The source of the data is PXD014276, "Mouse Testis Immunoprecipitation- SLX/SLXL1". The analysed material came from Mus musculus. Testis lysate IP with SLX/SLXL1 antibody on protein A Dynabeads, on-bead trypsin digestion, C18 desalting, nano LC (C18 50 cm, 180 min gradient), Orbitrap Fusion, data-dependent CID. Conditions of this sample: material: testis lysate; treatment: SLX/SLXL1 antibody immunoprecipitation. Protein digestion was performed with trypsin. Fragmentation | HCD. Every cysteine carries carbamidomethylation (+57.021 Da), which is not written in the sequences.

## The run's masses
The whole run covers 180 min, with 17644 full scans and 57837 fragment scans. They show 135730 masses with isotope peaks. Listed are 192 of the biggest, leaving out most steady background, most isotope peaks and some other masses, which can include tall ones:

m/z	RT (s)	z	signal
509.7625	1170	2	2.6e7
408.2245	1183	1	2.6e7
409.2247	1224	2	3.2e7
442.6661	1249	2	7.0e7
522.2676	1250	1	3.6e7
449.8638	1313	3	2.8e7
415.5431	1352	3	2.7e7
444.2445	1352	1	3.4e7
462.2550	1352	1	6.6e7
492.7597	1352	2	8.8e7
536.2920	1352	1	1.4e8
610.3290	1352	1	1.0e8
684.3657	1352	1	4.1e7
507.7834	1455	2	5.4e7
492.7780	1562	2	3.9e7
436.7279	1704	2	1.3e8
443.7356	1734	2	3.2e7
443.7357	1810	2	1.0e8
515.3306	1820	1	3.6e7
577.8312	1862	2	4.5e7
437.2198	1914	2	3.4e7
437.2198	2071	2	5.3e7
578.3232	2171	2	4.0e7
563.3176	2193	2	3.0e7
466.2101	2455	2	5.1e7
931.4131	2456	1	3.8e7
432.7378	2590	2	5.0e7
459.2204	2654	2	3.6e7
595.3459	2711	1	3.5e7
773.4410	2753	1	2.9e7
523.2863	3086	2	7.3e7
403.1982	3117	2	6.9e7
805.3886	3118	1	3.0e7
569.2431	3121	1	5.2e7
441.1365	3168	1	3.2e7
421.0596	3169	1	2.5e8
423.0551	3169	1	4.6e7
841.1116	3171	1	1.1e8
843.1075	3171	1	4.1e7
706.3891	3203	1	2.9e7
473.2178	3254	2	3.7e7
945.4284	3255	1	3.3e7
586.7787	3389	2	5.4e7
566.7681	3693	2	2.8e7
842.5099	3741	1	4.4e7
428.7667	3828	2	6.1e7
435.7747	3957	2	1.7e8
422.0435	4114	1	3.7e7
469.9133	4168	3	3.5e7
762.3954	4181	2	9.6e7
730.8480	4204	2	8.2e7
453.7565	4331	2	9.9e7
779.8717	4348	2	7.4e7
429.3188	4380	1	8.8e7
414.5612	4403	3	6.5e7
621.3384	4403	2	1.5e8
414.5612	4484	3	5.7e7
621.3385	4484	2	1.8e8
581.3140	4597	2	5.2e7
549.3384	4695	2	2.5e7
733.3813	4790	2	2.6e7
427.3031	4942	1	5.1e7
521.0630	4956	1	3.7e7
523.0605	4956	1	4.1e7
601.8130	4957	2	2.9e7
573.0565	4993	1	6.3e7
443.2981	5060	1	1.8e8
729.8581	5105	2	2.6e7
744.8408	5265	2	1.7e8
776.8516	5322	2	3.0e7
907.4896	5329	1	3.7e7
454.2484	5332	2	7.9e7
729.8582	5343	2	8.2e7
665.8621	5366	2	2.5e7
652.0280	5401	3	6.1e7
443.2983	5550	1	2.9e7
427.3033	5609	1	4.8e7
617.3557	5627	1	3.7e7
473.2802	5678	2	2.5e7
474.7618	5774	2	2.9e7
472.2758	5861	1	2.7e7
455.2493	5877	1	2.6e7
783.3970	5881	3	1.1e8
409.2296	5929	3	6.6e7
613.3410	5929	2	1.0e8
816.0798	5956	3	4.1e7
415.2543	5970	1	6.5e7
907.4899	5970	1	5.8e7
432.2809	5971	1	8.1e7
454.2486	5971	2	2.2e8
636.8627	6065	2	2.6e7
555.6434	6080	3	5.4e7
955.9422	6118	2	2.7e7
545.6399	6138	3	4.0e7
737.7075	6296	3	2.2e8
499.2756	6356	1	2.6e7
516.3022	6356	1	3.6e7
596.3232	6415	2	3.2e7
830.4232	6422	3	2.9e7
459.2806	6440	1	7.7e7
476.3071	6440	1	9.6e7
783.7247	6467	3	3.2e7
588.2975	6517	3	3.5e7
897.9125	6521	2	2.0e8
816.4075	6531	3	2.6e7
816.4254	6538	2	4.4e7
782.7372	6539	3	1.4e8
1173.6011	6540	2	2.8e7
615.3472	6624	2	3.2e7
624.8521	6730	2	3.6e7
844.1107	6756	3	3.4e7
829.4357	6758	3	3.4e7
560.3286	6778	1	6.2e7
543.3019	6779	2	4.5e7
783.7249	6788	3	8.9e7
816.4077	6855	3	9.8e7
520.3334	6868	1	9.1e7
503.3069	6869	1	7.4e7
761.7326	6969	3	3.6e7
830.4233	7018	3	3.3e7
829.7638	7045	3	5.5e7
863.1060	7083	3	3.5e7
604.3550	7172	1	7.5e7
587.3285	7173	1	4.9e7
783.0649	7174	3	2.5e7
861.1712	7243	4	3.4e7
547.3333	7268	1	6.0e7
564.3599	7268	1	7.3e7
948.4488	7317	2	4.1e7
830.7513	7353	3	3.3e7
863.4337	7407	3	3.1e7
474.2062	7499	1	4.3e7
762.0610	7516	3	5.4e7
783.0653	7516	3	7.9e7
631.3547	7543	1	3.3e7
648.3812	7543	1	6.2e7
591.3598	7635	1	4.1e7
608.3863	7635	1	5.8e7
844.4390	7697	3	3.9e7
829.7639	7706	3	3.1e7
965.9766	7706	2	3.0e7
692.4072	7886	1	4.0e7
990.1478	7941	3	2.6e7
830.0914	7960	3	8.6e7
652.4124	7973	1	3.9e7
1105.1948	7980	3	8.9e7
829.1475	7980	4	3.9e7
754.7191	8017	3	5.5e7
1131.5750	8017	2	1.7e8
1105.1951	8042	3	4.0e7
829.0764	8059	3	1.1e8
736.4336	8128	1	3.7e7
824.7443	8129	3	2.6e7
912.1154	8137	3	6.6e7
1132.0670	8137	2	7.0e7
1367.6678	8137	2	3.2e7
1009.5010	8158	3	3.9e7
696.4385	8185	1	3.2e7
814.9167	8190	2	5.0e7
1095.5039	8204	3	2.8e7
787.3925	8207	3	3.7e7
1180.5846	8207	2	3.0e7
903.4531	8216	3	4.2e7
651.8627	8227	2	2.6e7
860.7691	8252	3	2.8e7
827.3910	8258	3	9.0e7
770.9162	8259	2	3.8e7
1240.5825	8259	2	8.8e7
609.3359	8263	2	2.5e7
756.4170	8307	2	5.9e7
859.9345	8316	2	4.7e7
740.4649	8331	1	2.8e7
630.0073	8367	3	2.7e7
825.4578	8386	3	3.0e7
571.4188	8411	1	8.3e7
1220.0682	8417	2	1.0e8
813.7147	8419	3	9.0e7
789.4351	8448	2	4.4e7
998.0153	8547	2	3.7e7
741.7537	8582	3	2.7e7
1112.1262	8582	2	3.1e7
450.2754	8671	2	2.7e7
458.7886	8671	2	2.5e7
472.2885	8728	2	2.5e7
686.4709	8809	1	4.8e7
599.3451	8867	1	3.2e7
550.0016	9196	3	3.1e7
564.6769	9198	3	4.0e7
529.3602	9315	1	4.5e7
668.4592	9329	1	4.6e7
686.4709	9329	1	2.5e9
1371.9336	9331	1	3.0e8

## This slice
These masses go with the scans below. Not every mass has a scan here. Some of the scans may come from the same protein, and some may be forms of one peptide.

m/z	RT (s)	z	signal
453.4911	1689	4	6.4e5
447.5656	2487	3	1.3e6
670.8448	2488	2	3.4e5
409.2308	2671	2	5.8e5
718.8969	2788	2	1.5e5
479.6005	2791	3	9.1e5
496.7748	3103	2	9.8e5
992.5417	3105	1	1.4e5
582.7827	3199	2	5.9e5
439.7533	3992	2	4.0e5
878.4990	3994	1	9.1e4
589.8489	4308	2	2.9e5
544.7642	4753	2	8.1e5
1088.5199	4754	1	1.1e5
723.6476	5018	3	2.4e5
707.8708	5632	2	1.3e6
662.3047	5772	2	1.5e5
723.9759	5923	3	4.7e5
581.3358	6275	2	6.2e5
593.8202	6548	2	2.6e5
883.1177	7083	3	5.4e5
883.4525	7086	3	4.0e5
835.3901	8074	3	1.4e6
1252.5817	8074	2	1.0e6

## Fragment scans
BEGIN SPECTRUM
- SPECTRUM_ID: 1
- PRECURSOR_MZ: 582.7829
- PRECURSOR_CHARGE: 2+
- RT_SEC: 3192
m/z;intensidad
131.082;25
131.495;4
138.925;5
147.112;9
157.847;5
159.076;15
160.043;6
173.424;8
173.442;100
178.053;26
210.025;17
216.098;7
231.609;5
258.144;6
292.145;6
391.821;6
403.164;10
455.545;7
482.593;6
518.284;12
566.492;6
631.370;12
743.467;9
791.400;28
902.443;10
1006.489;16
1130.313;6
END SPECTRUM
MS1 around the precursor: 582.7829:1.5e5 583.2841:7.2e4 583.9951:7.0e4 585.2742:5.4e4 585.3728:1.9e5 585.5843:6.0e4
Shortlist:
1) SASQCLEIEK: almost certain, 99%
Protein: Cancer-associated gene 1 protein homolog (Cage1, Q5IR70)
Assigned peaks: 131.08 [a2], 147.11 [y1], 159.08 [b2], 258.14 [y2-H2O], 403.16 [int. CLE], 518.28 [y4], 631.37 [y5], 791.40 [y6], 902.44 [y7-NH3], 1006.49 [y8]

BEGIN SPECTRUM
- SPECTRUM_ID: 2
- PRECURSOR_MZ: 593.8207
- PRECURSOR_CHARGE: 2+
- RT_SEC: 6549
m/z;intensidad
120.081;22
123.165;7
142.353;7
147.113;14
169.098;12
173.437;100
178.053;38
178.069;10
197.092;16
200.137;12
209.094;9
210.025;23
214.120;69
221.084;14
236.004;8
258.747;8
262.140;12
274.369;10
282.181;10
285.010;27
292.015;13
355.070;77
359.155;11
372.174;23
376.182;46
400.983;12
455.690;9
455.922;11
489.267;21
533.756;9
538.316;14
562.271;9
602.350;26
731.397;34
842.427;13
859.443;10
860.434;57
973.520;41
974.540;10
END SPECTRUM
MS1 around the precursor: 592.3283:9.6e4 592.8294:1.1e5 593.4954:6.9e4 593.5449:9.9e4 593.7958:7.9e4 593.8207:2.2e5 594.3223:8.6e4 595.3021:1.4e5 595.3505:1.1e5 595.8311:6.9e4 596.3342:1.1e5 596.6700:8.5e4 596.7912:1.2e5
Shortlist:
1) VNIEELINDK: almost certain, 99%
Protein: Cancer-associated gene 1 protein homolog (Cage1, Q5IR70)
Assigned peaks: 147.11 [y1], 197.09 [b2-NH3], 214.12 [b2], 262.14 [y2], 359.16 [y3-NH3], 372.17 [int. IEE], 376.18 [y3], 489.27 [y4], 602.35 [y5], 731.40 [y6], 842.43 [y7-H2O], 860.43 [y7], 973.52 [y8]

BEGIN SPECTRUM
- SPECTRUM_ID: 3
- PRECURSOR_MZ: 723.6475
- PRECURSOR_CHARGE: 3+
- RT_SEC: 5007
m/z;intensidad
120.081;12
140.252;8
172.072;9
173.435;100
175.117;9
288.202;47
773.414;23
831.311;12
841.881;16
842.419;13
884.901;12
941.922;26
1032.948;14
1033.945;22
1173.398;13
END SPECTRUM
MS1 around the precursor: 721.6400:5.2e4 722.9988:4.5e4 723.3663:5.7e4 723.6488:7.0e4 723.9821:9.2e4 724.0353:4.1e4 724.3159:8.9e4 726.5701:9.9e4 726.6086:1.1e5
Shortlist:
1) NGDNSSDRENCFEQLDLR: highly likely, 90%
Protein: Cancer-associated gene 1 protein homolog (Cage1, Q5IR70)
Assigned peaks: 120.08 [immonium F], 172.07 [b2], 175.12 [y1], 288.20 [y2], 773.41 [y6], 884.90 [y14 2+], 941.92 [y15 2+]

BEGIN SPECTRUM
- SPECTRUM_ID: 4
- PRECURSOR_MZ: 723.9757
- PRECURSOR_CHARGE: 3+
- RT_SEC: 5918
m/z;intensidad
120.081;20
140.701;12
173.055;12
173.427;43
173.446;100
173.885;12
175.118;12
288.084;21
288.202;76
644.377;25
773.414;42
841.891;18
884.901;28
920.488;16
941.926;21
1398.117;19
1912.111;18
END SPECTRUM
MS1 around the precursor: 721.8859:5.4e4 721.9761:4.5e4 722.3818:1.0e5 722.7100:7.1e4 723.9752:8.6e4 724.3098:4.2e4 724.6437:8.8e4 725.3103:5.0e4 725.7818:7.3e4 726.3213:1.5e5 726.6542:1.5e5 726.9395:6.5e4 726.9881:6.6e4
Compared with scan 3, this peptide measures about 0.98 Da heavier. Recurring here: that scan's y1, y2, y6, y14 2+ and y15 2+. Moved by the same mass: scan 3's b2 to 173.06.
Shortlist:
1) N[+0.9840]GDNSSDRENCFEQLDLR: highly likely, 90%
Protein: Cancer-associated gene 1 protein homolog (Cage1, Q5IR70)
Assigned peaks: 120.08 [immonium F], 173.06 [b2], 175.12 [y1], 288.08 [b3], 288.20 [y2], 644.38 [y5], 773.41 [y6], 884.90 [y14 2+], 920.49 [y7], 941.93 [y15 2+]

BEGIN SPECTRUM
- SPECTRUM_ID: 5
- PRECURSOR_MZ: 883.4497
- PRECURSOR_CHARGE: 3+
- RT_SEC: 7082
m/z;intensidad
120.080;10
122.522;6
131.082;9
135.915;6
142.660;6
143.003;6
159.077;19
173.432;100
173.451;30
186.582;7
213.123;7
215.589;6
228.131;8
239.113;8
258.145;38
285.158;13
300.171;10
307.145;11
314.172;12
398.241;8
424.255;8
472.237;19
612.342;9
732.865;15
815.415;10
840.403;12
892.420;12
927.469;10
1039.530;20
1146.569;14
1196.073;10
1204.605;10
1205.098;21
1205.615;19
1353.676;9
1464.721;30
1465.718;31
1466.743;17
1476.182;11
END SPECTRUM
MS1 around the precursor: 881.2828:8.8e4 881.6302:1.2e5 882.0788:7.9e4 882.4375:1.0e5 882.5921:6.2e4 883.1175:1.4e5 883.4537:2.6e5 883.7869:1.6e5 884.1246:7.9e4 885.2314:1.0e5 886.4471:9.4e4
Shortlist:
1) SAVVDVGLN[+0.9840]ISQPQSFLDKENVCK: more likely than not, 80%
Protein: Cancer-associated gene 1 protein homolog (Cage1, Q5IR70), if the peptide is right
Assigned peaks: 120.08 [immonium F], 131.08 [a2], 159.08 [b2], 258.15 [b3], 307.15 [y2], 314.17 [int. VVD], 472.24 [b5], 732.87 [y12 2+], 840.40 [y14 2+], 892.42 [y7], 1039.53 [y18 2+], 1146.57 [y20 2+], 1196.07 [y21 2+], 1464.72 [y12], 1465.72 [y12 isotope]

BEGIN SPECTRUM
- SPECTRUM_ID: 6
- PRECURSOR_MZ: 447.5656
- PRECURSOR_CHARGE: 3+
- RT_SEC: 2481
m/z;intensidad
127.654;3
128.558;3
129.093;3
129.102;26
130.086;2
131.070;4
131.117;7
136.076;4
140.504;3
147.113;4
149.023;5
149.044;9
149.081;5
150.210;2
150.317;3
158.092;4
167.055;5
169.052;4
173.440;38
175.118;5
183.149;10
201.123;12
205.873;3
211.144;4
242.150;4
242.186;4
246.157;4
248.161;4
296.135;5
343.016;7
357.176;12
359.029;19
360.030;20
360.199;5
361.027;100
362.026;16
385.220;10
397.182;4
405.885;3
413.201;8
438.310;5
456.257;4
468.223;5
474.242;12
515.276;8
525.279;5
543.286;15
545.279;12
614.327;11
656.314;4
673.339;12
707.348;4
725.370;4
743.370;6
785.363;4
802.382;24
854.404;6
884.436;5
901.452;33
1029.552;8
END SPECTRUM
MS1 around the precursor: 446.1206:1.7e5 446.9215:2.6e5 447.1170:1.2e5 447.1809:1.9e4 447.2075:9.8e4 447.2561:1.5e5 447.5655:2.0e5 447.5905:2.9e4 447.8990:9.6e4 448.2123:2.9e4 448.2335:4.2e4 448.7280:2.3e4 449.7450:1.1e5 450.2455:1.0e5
Shortlist:
1) LQDLQEASAHTK: almost certain, 99%
Protein: Cancer-associated gene 1 protein homolog (Cage1, Q5IR70)
Assigned peaks: 129.10 [y1-H2O], 130.09 [y1-NH3], 147.11 [y1], 242.15 [b2], 248.16 [y2], 357.18 [b3], 385.22 [y3], 456.26 [y4], 525.28 [y5-H2O], 543.29 [y5], 614.33 [y6], 743.37 [y7], 854.40 [y8-NH3]

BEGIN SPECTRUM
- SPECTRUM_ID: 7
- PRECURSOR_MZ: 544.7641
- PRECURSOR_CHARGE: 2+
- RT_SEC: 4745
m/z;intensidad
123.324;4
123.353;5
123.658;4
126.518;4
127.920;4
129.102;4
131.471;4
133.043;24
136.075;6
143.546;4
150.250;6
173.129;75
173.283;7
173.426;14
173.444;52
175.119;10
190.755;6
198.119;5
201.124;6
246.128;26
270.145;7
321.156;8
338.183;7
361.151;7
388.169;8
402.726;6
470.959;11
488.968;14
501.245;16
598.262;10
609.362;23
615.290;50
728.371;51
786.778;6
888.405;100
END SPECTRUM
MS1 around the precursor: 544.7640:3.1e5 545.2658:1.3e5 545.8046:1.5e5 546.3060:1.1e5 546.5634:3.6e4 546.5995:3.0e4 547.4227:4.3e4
Shortlist:
1) SLCLNYYR: almost certain, 99%
Protein: Cancer-associated gene 1 protein homolog (Cage1, Q5IR70)
Assigned peaks: 133.04 [immonium C(cam)], 136.08 [immonium Y], 173.13 [a2], 175.12 [y1], 201.12 [b2], 321.16 [y2-NH3], 338.18 [y2], 361.15 [b3], 501.25 [y3], 598.26 [y4-NH3], 615.29 [y4], 728.37 [y5], 888.41 [y6]

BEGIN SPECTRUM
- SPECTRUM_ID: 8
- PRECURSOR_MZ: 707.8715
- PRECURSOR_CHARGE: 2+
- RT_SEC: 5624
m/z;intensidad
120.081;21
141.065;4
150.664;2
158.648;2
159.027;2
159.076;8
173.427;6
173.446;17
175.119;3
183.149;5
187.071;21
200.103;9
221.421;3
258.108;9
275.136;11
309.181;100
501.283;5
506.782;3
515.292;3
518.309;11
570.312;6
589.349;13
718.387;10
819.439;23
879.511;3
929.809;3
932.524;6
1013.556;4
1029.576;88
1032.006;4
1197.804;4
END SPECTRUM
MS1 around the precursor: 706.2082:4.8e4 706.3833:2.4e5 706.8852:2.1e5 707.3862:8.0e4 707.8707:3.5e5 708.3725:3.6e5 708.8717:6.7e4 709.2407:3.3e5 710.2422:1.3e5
Shortlist:
1) GEAQPLTEAPFVR: almost certain, 99%
Protein: Cancer-associated gene 1 protein homolog (Cage1, Q5IR70)
Assigned peaks: 120.08 [immonium F], 159.08 [a2], 175.12 [y1], 187.07 [b2], 200.10 [int. AQ], 258.11 [b3], 501.28 [y4-NH3], 506.78 [y9-NH3 2+], 515.29 [y9 2+], 518.31 [y4], 570.31 [y10-H2O 2+], 589.35 [y5], 718.39 [y6], 819.44 [y7], 932.52 [y8], 1029.58 [y9]

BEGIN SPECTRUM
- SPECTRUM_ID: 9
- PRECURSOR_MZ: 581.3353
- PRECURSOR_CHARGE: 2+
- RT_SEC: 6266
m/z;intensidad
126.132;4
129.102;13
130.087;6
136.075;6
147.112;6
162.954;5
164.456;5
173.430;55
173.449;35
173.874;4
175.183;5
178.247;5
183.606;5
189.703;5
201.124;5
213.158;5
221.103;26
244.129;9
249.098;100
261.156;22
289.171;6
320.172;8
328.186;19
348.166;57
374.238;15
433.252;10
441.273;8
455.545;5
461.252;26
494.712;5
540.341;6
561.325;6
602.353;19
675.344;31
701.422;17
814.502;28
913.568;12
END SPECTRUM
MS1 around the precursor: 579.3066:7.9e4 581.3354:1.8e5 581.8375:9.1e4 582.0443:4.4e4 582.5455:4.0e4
Shortlist:
1) [-17.0265]-QHVLVDIINK: almost certain, 99%
Protein: Cancer-associated gene 1 protein homolog (Cage1, Q5IR70)
Assigned peaks: 129.10 [y1-H2O], 130.09 [y1-NH3], 147.11 [y1], 213.16 [int. VL], 221.10 [a2], 244.13 [y2-NH3], 249.10 [b2], 261.16 [y2], 320.17 [a3], 328.19 [int. LVD], 348.17 [b3], 374.24 [y3], 433.25 [a4], 441.27 [int. LVDI], 461.25 [b4], 602.35 [y5], 675.34 [b6], 701.42 [y6], 814.50 [y7], 913.57 [y8]

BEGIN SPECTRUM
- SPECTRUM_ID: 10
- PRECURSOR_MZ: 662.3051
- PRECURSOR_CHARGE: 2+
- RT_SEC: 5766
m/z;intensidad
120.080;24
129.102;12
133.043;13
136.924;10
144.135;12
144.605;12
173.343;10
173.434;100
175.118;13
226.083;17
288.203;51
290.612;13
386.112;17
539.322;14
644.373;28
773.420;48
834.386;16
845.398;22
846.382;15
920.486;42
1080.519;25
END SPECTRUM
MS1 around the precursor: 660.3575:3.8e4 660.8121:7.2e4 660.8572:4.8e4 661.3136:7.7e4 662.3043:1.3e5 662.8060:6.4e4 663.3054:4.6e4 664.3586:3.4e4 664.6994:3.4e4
Relative to scan 3, this peptide measures about 845.33 Da lighter. Shared peaks include scan 3's y1, y2 and y6.
Shortlist:
1) ENCFEQLDLR: almost certain, 99%
Protein: Cancer-associated gene 1 protein homolog (Cage1, Q5IR70)
Assigned peaks: 120.08 [immonium F], 133.04 [immonium C(cam)], 175.12 [y1], 226.08 [b2-H2O], 288.20 [y2], 386.11 [b3-H2O], 644.37 [y5], 773.42 [y6], 920.49 [y7], 1080.52 [y8]

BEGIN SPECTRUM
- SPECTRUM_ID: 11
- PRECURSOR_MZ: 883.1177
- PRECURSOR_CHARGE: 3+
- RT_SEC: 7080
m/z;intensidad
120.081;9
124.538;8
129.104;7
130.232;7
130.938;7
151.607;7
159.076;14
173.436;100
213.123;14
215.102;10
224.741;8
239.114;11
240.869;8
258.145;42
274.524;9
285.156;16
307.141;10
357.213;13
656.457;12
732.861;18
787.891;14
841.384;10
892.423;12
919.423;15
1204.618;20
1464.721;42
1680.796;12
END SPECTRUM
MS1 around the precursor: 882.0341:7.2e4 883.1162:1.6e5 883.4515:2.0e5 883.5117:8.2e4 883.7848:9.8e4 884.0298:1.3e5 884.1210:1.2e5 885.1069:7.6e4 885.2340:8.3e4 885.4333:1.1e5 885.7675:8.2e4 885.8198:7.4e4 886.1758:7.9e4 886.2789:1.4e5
Shortlist:
1) SAVVDVGLNISQPQSFLDKENVCK: highly likely, 90%
Protein: Cancer-associated gene 1 protein homolog (Cage1, Q5IR70)
Assigned peaks: 120.08 [immonium F], 129.10 [y1-H2O], 159.08 [b2], 258.15 [b3], 285.16 [int. GLN], 307.14 [y2], 357.21 [b4], 732.86 [y12 2+], 787.89 [y13-H2O 2+], 892.42 [y7], 1464.72 [y12]

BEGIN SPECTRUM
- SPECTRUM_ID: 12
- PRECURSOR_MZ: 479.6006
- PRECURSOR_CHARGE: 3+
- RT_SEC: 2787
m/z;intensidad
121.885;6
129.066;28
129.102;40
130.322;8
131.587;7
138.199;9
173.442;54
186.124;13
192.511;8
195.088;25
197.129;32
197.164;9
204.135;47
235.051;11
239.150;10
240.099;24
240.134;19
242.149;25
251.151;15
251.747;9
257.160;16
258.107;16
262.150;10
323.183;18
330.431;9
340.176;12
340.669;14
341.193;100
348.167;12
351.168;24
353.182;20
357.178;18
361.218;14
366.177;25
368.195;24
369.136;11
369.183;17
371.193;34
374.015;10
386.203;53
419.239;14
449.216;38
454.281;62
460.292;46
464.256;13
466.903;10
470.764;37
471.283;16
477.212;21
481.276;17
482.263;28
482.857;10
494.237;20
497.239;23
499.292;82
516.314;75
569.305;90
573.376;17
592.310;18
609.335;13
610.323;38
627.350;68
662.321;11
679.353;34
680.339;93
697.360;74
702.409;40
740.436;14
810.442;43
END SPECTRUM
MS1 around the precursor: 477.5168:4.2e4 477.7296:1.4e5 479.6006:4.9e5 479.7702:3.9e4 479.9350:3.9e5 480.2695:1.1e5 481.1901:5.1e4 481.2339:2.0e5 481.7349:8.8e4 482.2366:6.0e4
Shortlist:
1) KQELQIQDLHGK: almost certain, 99%
Protein: Cancer-associated gene 1 protein homolog (Cage1, Q5IR70)
Assigned peaks: 129.10 [y1-H2O], 186.12 [y2-H2O], 195.09 [int. HG], 204.14 [y2], 239.15 [b2-H2O], 240.10 [int. QE-H2O], 240.13 [b2-NH3], 242.15 [int. LQ], 251.15 [int. LH], 257.16 [b2], 258.11 [int. QE], 323.18 [y3-H2O], 340.18 [y6-H2O 2+], 340.67 [y6-NH3 2+], 341.19 [y3], 353.18 [int. QEL-H2O], 357.18 [int. IQD], 366.18 [int. DLH], 368.20 [b3-H2O], 369.18 [b3-NH3], 371.19 [int. QEL], 386.20 [b3], 454.28 [y4], 481.28 [b4-H2O], 482.26 [b4-NH3], 494.24 [int. QDLH], 499.29 [b4], 569.31 [y5], 609.34 [b5-H2O], 610.32 [b5-NH3], 627.35 [b5], 679.35 [y6-H2O], 680.34 [y6-NH3], 697.36 [y6], 740.44 [b6], 810.44 [y7]

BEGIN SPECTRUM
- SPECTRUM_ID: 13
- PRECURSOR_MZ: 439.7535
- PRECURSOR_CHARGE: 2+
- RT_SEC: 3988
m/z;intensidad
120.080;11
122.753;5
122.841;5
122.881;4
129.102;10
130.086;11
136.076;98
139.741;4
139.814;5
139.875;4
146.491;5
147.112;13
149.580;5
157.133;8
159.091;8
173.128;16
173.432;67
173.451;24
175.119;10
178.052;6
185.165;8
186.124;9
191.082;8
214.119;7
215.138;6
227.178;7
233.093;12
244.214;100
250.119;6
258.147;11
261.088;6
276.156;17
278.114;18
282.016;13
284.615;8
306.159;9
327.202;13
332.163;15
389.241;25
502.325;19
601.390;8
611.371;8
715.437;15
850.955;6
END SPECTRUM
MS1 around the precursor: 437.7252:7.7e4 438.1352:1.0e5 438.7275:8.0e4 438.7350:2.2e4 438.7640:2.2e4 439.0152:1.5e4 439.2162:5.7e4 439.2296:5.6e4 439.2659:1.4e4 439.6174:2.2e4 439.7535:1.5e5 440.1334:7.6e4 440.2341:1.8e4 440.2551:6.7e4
Shortlist:
1) YNVILEK: almost certain, 99%
Protein: Cancer-associated gene 1 protein homolog (Cage1, Q5IR70)
Assigned peaks: 129.10 [y1-H2O], 130.09 [y1-NH3], 136.08 [immonium Y], 147.11 [y1], 250.12 [a2], 258.15 [y2-H2O], 261.09 [b2-NH3], 276.16 [y2], 278.11 [b2], 327.20 [int. NVI], 389.24 [y3], 502.33 [y4], 601.39 [y5], 715.44 [y6]

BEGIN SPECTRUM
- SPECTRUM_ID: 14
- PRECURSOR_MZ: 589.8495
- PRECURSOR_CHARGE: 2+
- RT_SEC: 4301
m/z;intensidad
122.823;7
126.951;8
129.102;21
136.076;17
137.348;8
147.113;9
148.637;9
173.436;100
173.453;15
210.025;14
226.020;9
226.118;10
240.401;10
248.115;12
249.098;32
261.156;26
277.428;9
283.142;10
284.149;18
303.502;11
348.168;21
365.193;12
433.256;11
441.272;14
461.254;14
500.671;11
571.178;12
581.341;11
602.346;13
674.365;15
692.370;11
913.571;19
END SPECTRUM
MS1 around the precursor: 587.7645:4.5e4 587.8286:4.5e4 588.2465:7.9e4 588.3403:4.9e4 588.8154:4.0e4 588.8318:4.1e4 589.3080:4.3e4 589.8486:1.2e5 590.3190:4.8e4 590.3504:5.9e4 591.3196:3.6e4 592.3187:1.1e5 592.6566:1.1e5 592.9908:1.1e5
Compared with scan 9, this peptide measures about 17.03 Da heavier. Recurring here: scan 9's y1, y2, y5 and y8. Moved by the same mass: that scan's b3 to 365.19, b6 to 692.37.
Shortlist:
1) QHVLVDIINK: almost certain, 99%
Protein: Cancer-associated gene 1 protein homolog (Cage1, Q5IR70)
Assigned peaks: 129.10 [y1-H2O], 147.11 [y1], 248.12 [b2-H2O], 249.10 [b2-NH3], 261.16 [y2], 348.17 [b3-NH3], 365.19 [b3], 441.27 [int. LVDI], 461.25 [b4-NH3], 602.35 [y5], 674.37 [b6-H2O], 692.37 [b6], 913.57 [y8]

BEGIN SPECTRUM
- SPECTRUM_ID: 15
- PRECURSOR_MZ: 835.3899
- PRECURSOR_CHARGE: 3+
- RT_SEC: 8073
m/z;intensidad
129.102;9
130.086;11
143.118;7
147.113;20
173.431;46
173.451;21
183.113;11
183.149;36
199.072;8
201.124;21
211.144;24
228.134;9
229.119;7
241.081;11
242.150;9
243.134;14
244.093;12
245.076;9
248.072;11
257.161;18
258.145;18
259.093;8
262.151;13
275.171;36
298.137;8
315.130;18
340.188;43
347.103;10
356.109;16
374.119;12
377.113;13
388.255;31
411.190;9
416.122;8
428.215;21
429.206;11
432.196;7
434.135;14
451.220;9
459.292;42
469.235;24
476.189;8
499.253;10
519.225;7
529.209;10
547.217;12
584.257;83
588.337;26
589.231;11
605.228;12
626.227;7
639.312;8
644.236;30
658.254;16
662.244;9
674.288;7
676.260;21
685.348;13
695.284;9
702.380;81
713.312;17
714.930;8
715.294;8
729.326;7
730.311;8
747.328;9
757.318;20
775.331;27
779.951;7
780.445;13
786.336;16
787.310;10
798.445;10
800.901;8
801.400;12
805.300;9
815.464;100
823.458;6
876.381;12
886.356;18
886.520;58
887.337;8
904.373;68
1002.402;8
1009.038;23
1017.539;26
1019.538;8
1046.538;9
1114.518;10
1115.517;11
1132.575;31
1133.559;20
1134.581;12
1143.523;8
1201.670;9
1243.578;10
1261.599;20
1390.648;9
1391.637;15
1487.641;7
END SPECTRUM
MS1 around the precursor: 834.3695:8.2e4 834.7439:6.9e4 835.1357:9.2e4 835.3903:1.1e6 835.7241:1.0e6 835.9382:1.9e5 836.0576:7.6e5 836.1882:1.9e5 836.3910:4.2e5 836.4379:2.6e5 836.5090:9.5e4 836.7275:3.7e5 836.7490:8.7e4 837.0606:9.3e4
Shortlist:
1) EVSCEGLEPLEEDMALNEALQK: almost certain, 99%
Protein: Cancer-associated gene 1 protein homolog (Cage1, Q5IR70)
Assigned peaks: 129.10 [y1-H2O], 130.09 [y1-NH3], 147.11 [y1], 183.15 [int. PL-CO], 201.12 [a2], 211.14 [int. PL], 228.13 [int. LN], 229.12 [b2], 241.08 [int. EE-H2O], 242.15 [int. LQ], 243.13 [int. LE], 244.09 [int. NE], 245.08 [int. ED], 248.07 [int. SC], 257.16 [y2-H2O], 258.15 [y2-NH3], 259.09 [int. EE], 275.17 [y2], 298.14 [b3-H2O], 315.13 [int. NEA], 340.19 [int. LEP], 347.10 [int. CEG], 356.11 [int. EED-H2O], 374.12 [int. EED], 377.11 [int. SCE], 388.26 [y3], 428.22 [int. ALNE], 434.14 [int. SCEG], 459.29 [y4], 476.19 [b4], 584.26 [int. PLEED], 588.34 [y5], 605.23 [b5], 644.24 [b6-H2O], 662.24 [b6], 685.35 [y6-NH3], 702.38 [y6], 715.29 [int. PLEEDM], 757.32 [b7-H2O], 775.33 [b7], 798.45 [y7-NH3], 800.90 [y14 2+], 801.40 [y14 2+ isotope], 815.46 [y7], 876.38 [a8], 886.36 [b8-H2O], 904.37 [b8], 1017.54 [y9], 1114.52 [b10], 1115.52 [b10 isotope], 1132.58 [y10], 1243.58 [y11-H2O], 1261.60 [y11], 1390.65 [y12], 1487.64 [b13]

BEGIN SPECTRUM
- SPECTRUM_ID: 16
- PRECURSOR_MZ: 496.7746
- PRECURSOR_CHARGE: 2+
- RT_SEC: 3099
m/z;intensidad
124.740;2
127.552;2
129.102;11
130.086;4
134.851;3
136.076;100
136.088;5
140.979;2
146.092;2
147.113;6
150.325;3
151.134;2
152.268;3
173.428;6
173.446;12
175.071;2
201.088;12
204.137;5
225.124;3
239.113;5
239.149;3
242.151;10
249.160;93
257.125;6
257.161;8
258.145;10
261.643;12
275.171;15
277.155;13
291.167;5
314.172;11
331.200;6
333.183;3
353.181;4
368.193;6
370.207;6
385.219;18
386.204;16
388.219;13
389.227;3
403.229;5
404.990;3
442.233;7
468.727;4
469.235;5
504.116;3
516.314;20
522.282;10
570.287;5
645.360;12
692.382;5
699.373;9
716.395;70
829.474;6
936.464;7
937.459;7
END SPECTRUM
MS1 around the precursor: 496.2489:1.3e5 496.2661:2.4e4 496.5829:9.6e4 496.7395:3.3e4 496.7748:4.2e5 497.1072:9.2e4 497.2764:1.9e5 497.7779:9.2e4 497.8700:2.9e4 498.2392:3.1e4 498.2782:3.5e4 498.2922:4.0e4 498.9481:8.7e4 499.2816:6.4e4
Shortlist:
1) YIAEIQQK: almost certain, 99%
Protein: Cancer-associated gene 1 protein homolog (Cage1, Q5IR70)
Assigned peaks: 129.10 [y1-H2O], 130.09 [y1-NH3], 136.08 [immonium Y], 147.11 [y1], 201.09 [int. AE], 242.15 [int. IQ], 249.16 [a2], 257.13 [int. QQ], 257.16 [y2-H2O], 258.15 [y2-NH3], 275.17 [y2], 277.16 [b2], 314.17 [y5-H2O 2+], 370.21 [int. IQQ], 385.22 [y3-H2O], 386.20 [y3-NH3], 403.23 [y3], 442.23 [int. AEIQ], 516.31 [y4], 645.36 [y5], 699.37 [y6-NH3], 716.40 [y6], 829.47 [y7]
Apparently also in the isolation window: HRLDLGEDYPSGK, 3+, precursor 496.25. Ions: 291.17 [y3], 388.22 [y4], 522.28 [b4], 692.38 [b6]

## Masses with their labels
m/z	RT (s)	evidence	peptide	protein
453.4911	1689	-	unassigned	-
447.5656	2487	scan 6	LQDLQEASAHTK	Cage1
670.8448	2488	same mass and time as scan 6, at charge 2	LQDLQEASAHTK	Cage1
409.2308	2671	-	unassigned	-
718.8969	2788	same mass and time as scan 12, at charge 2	KQELQIQDLHGK	Cage1
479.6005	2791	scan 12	KQELQIQDLHGK	Cage1
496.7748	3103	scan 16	YIAEIQQK	Cage1
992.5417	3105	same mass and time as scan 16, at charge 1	YIAEIQQK	Cage1
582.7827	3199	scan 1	SASQCLEIEK	Cage1
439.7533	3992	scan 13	YNVILEK	Cage1
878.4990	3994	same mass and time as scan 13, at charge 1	YNVILEK	Cage1
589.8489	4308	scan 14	QHVLVDIINK	Cage1
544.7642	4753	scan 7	SLCLNYYR	Cage1
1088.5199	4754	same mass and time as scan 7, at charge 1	SLCLNYYR	Cage1
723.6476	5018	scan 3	NGDNSSDRENCFEQLDLR	Cage1
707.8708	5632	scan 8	GEAQPLTEAPFVR	Cage1
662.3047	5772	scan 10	ENCFEQLDLR	Cage1
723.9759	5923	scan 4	N[+0.9840]GDNSSDRENCFEQLDLR	Cage1
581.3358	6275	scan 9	[-17.0265]-QHVLVDIINK	Cage1
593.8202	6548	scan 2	VNIEELINDK	Cage1
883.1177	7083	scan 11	SAVVDVGLNISQPQSFLDKENVCK	Cage1
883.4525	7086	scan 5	SAVVDVGLN[+0.9840]ISQPQSFLDKENVCK (uncertain)	Cage1, if the peptide is right
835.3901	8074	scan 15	EVSCEGLEPLEEDMALNEALQK	Cage1
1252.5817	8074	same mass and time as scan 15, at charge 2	EVSCEGLEPLEEDMALNEALQK	Cage1

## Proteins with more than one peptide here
- Scans 1, 2, 3, 4, 6, 7, 8, 9, 10, 11, 12, 13, 14, 15 and 16: 13 peptides of Cancer-associated gene 1 protein homolog (Cage1, Q5IR70). These scans cover residues 170-232, 299-320, 327-338, 356-365, 368-384, 391-402, 433-440 and 443-452 of its 849 residues. Scan 5 may belong here too.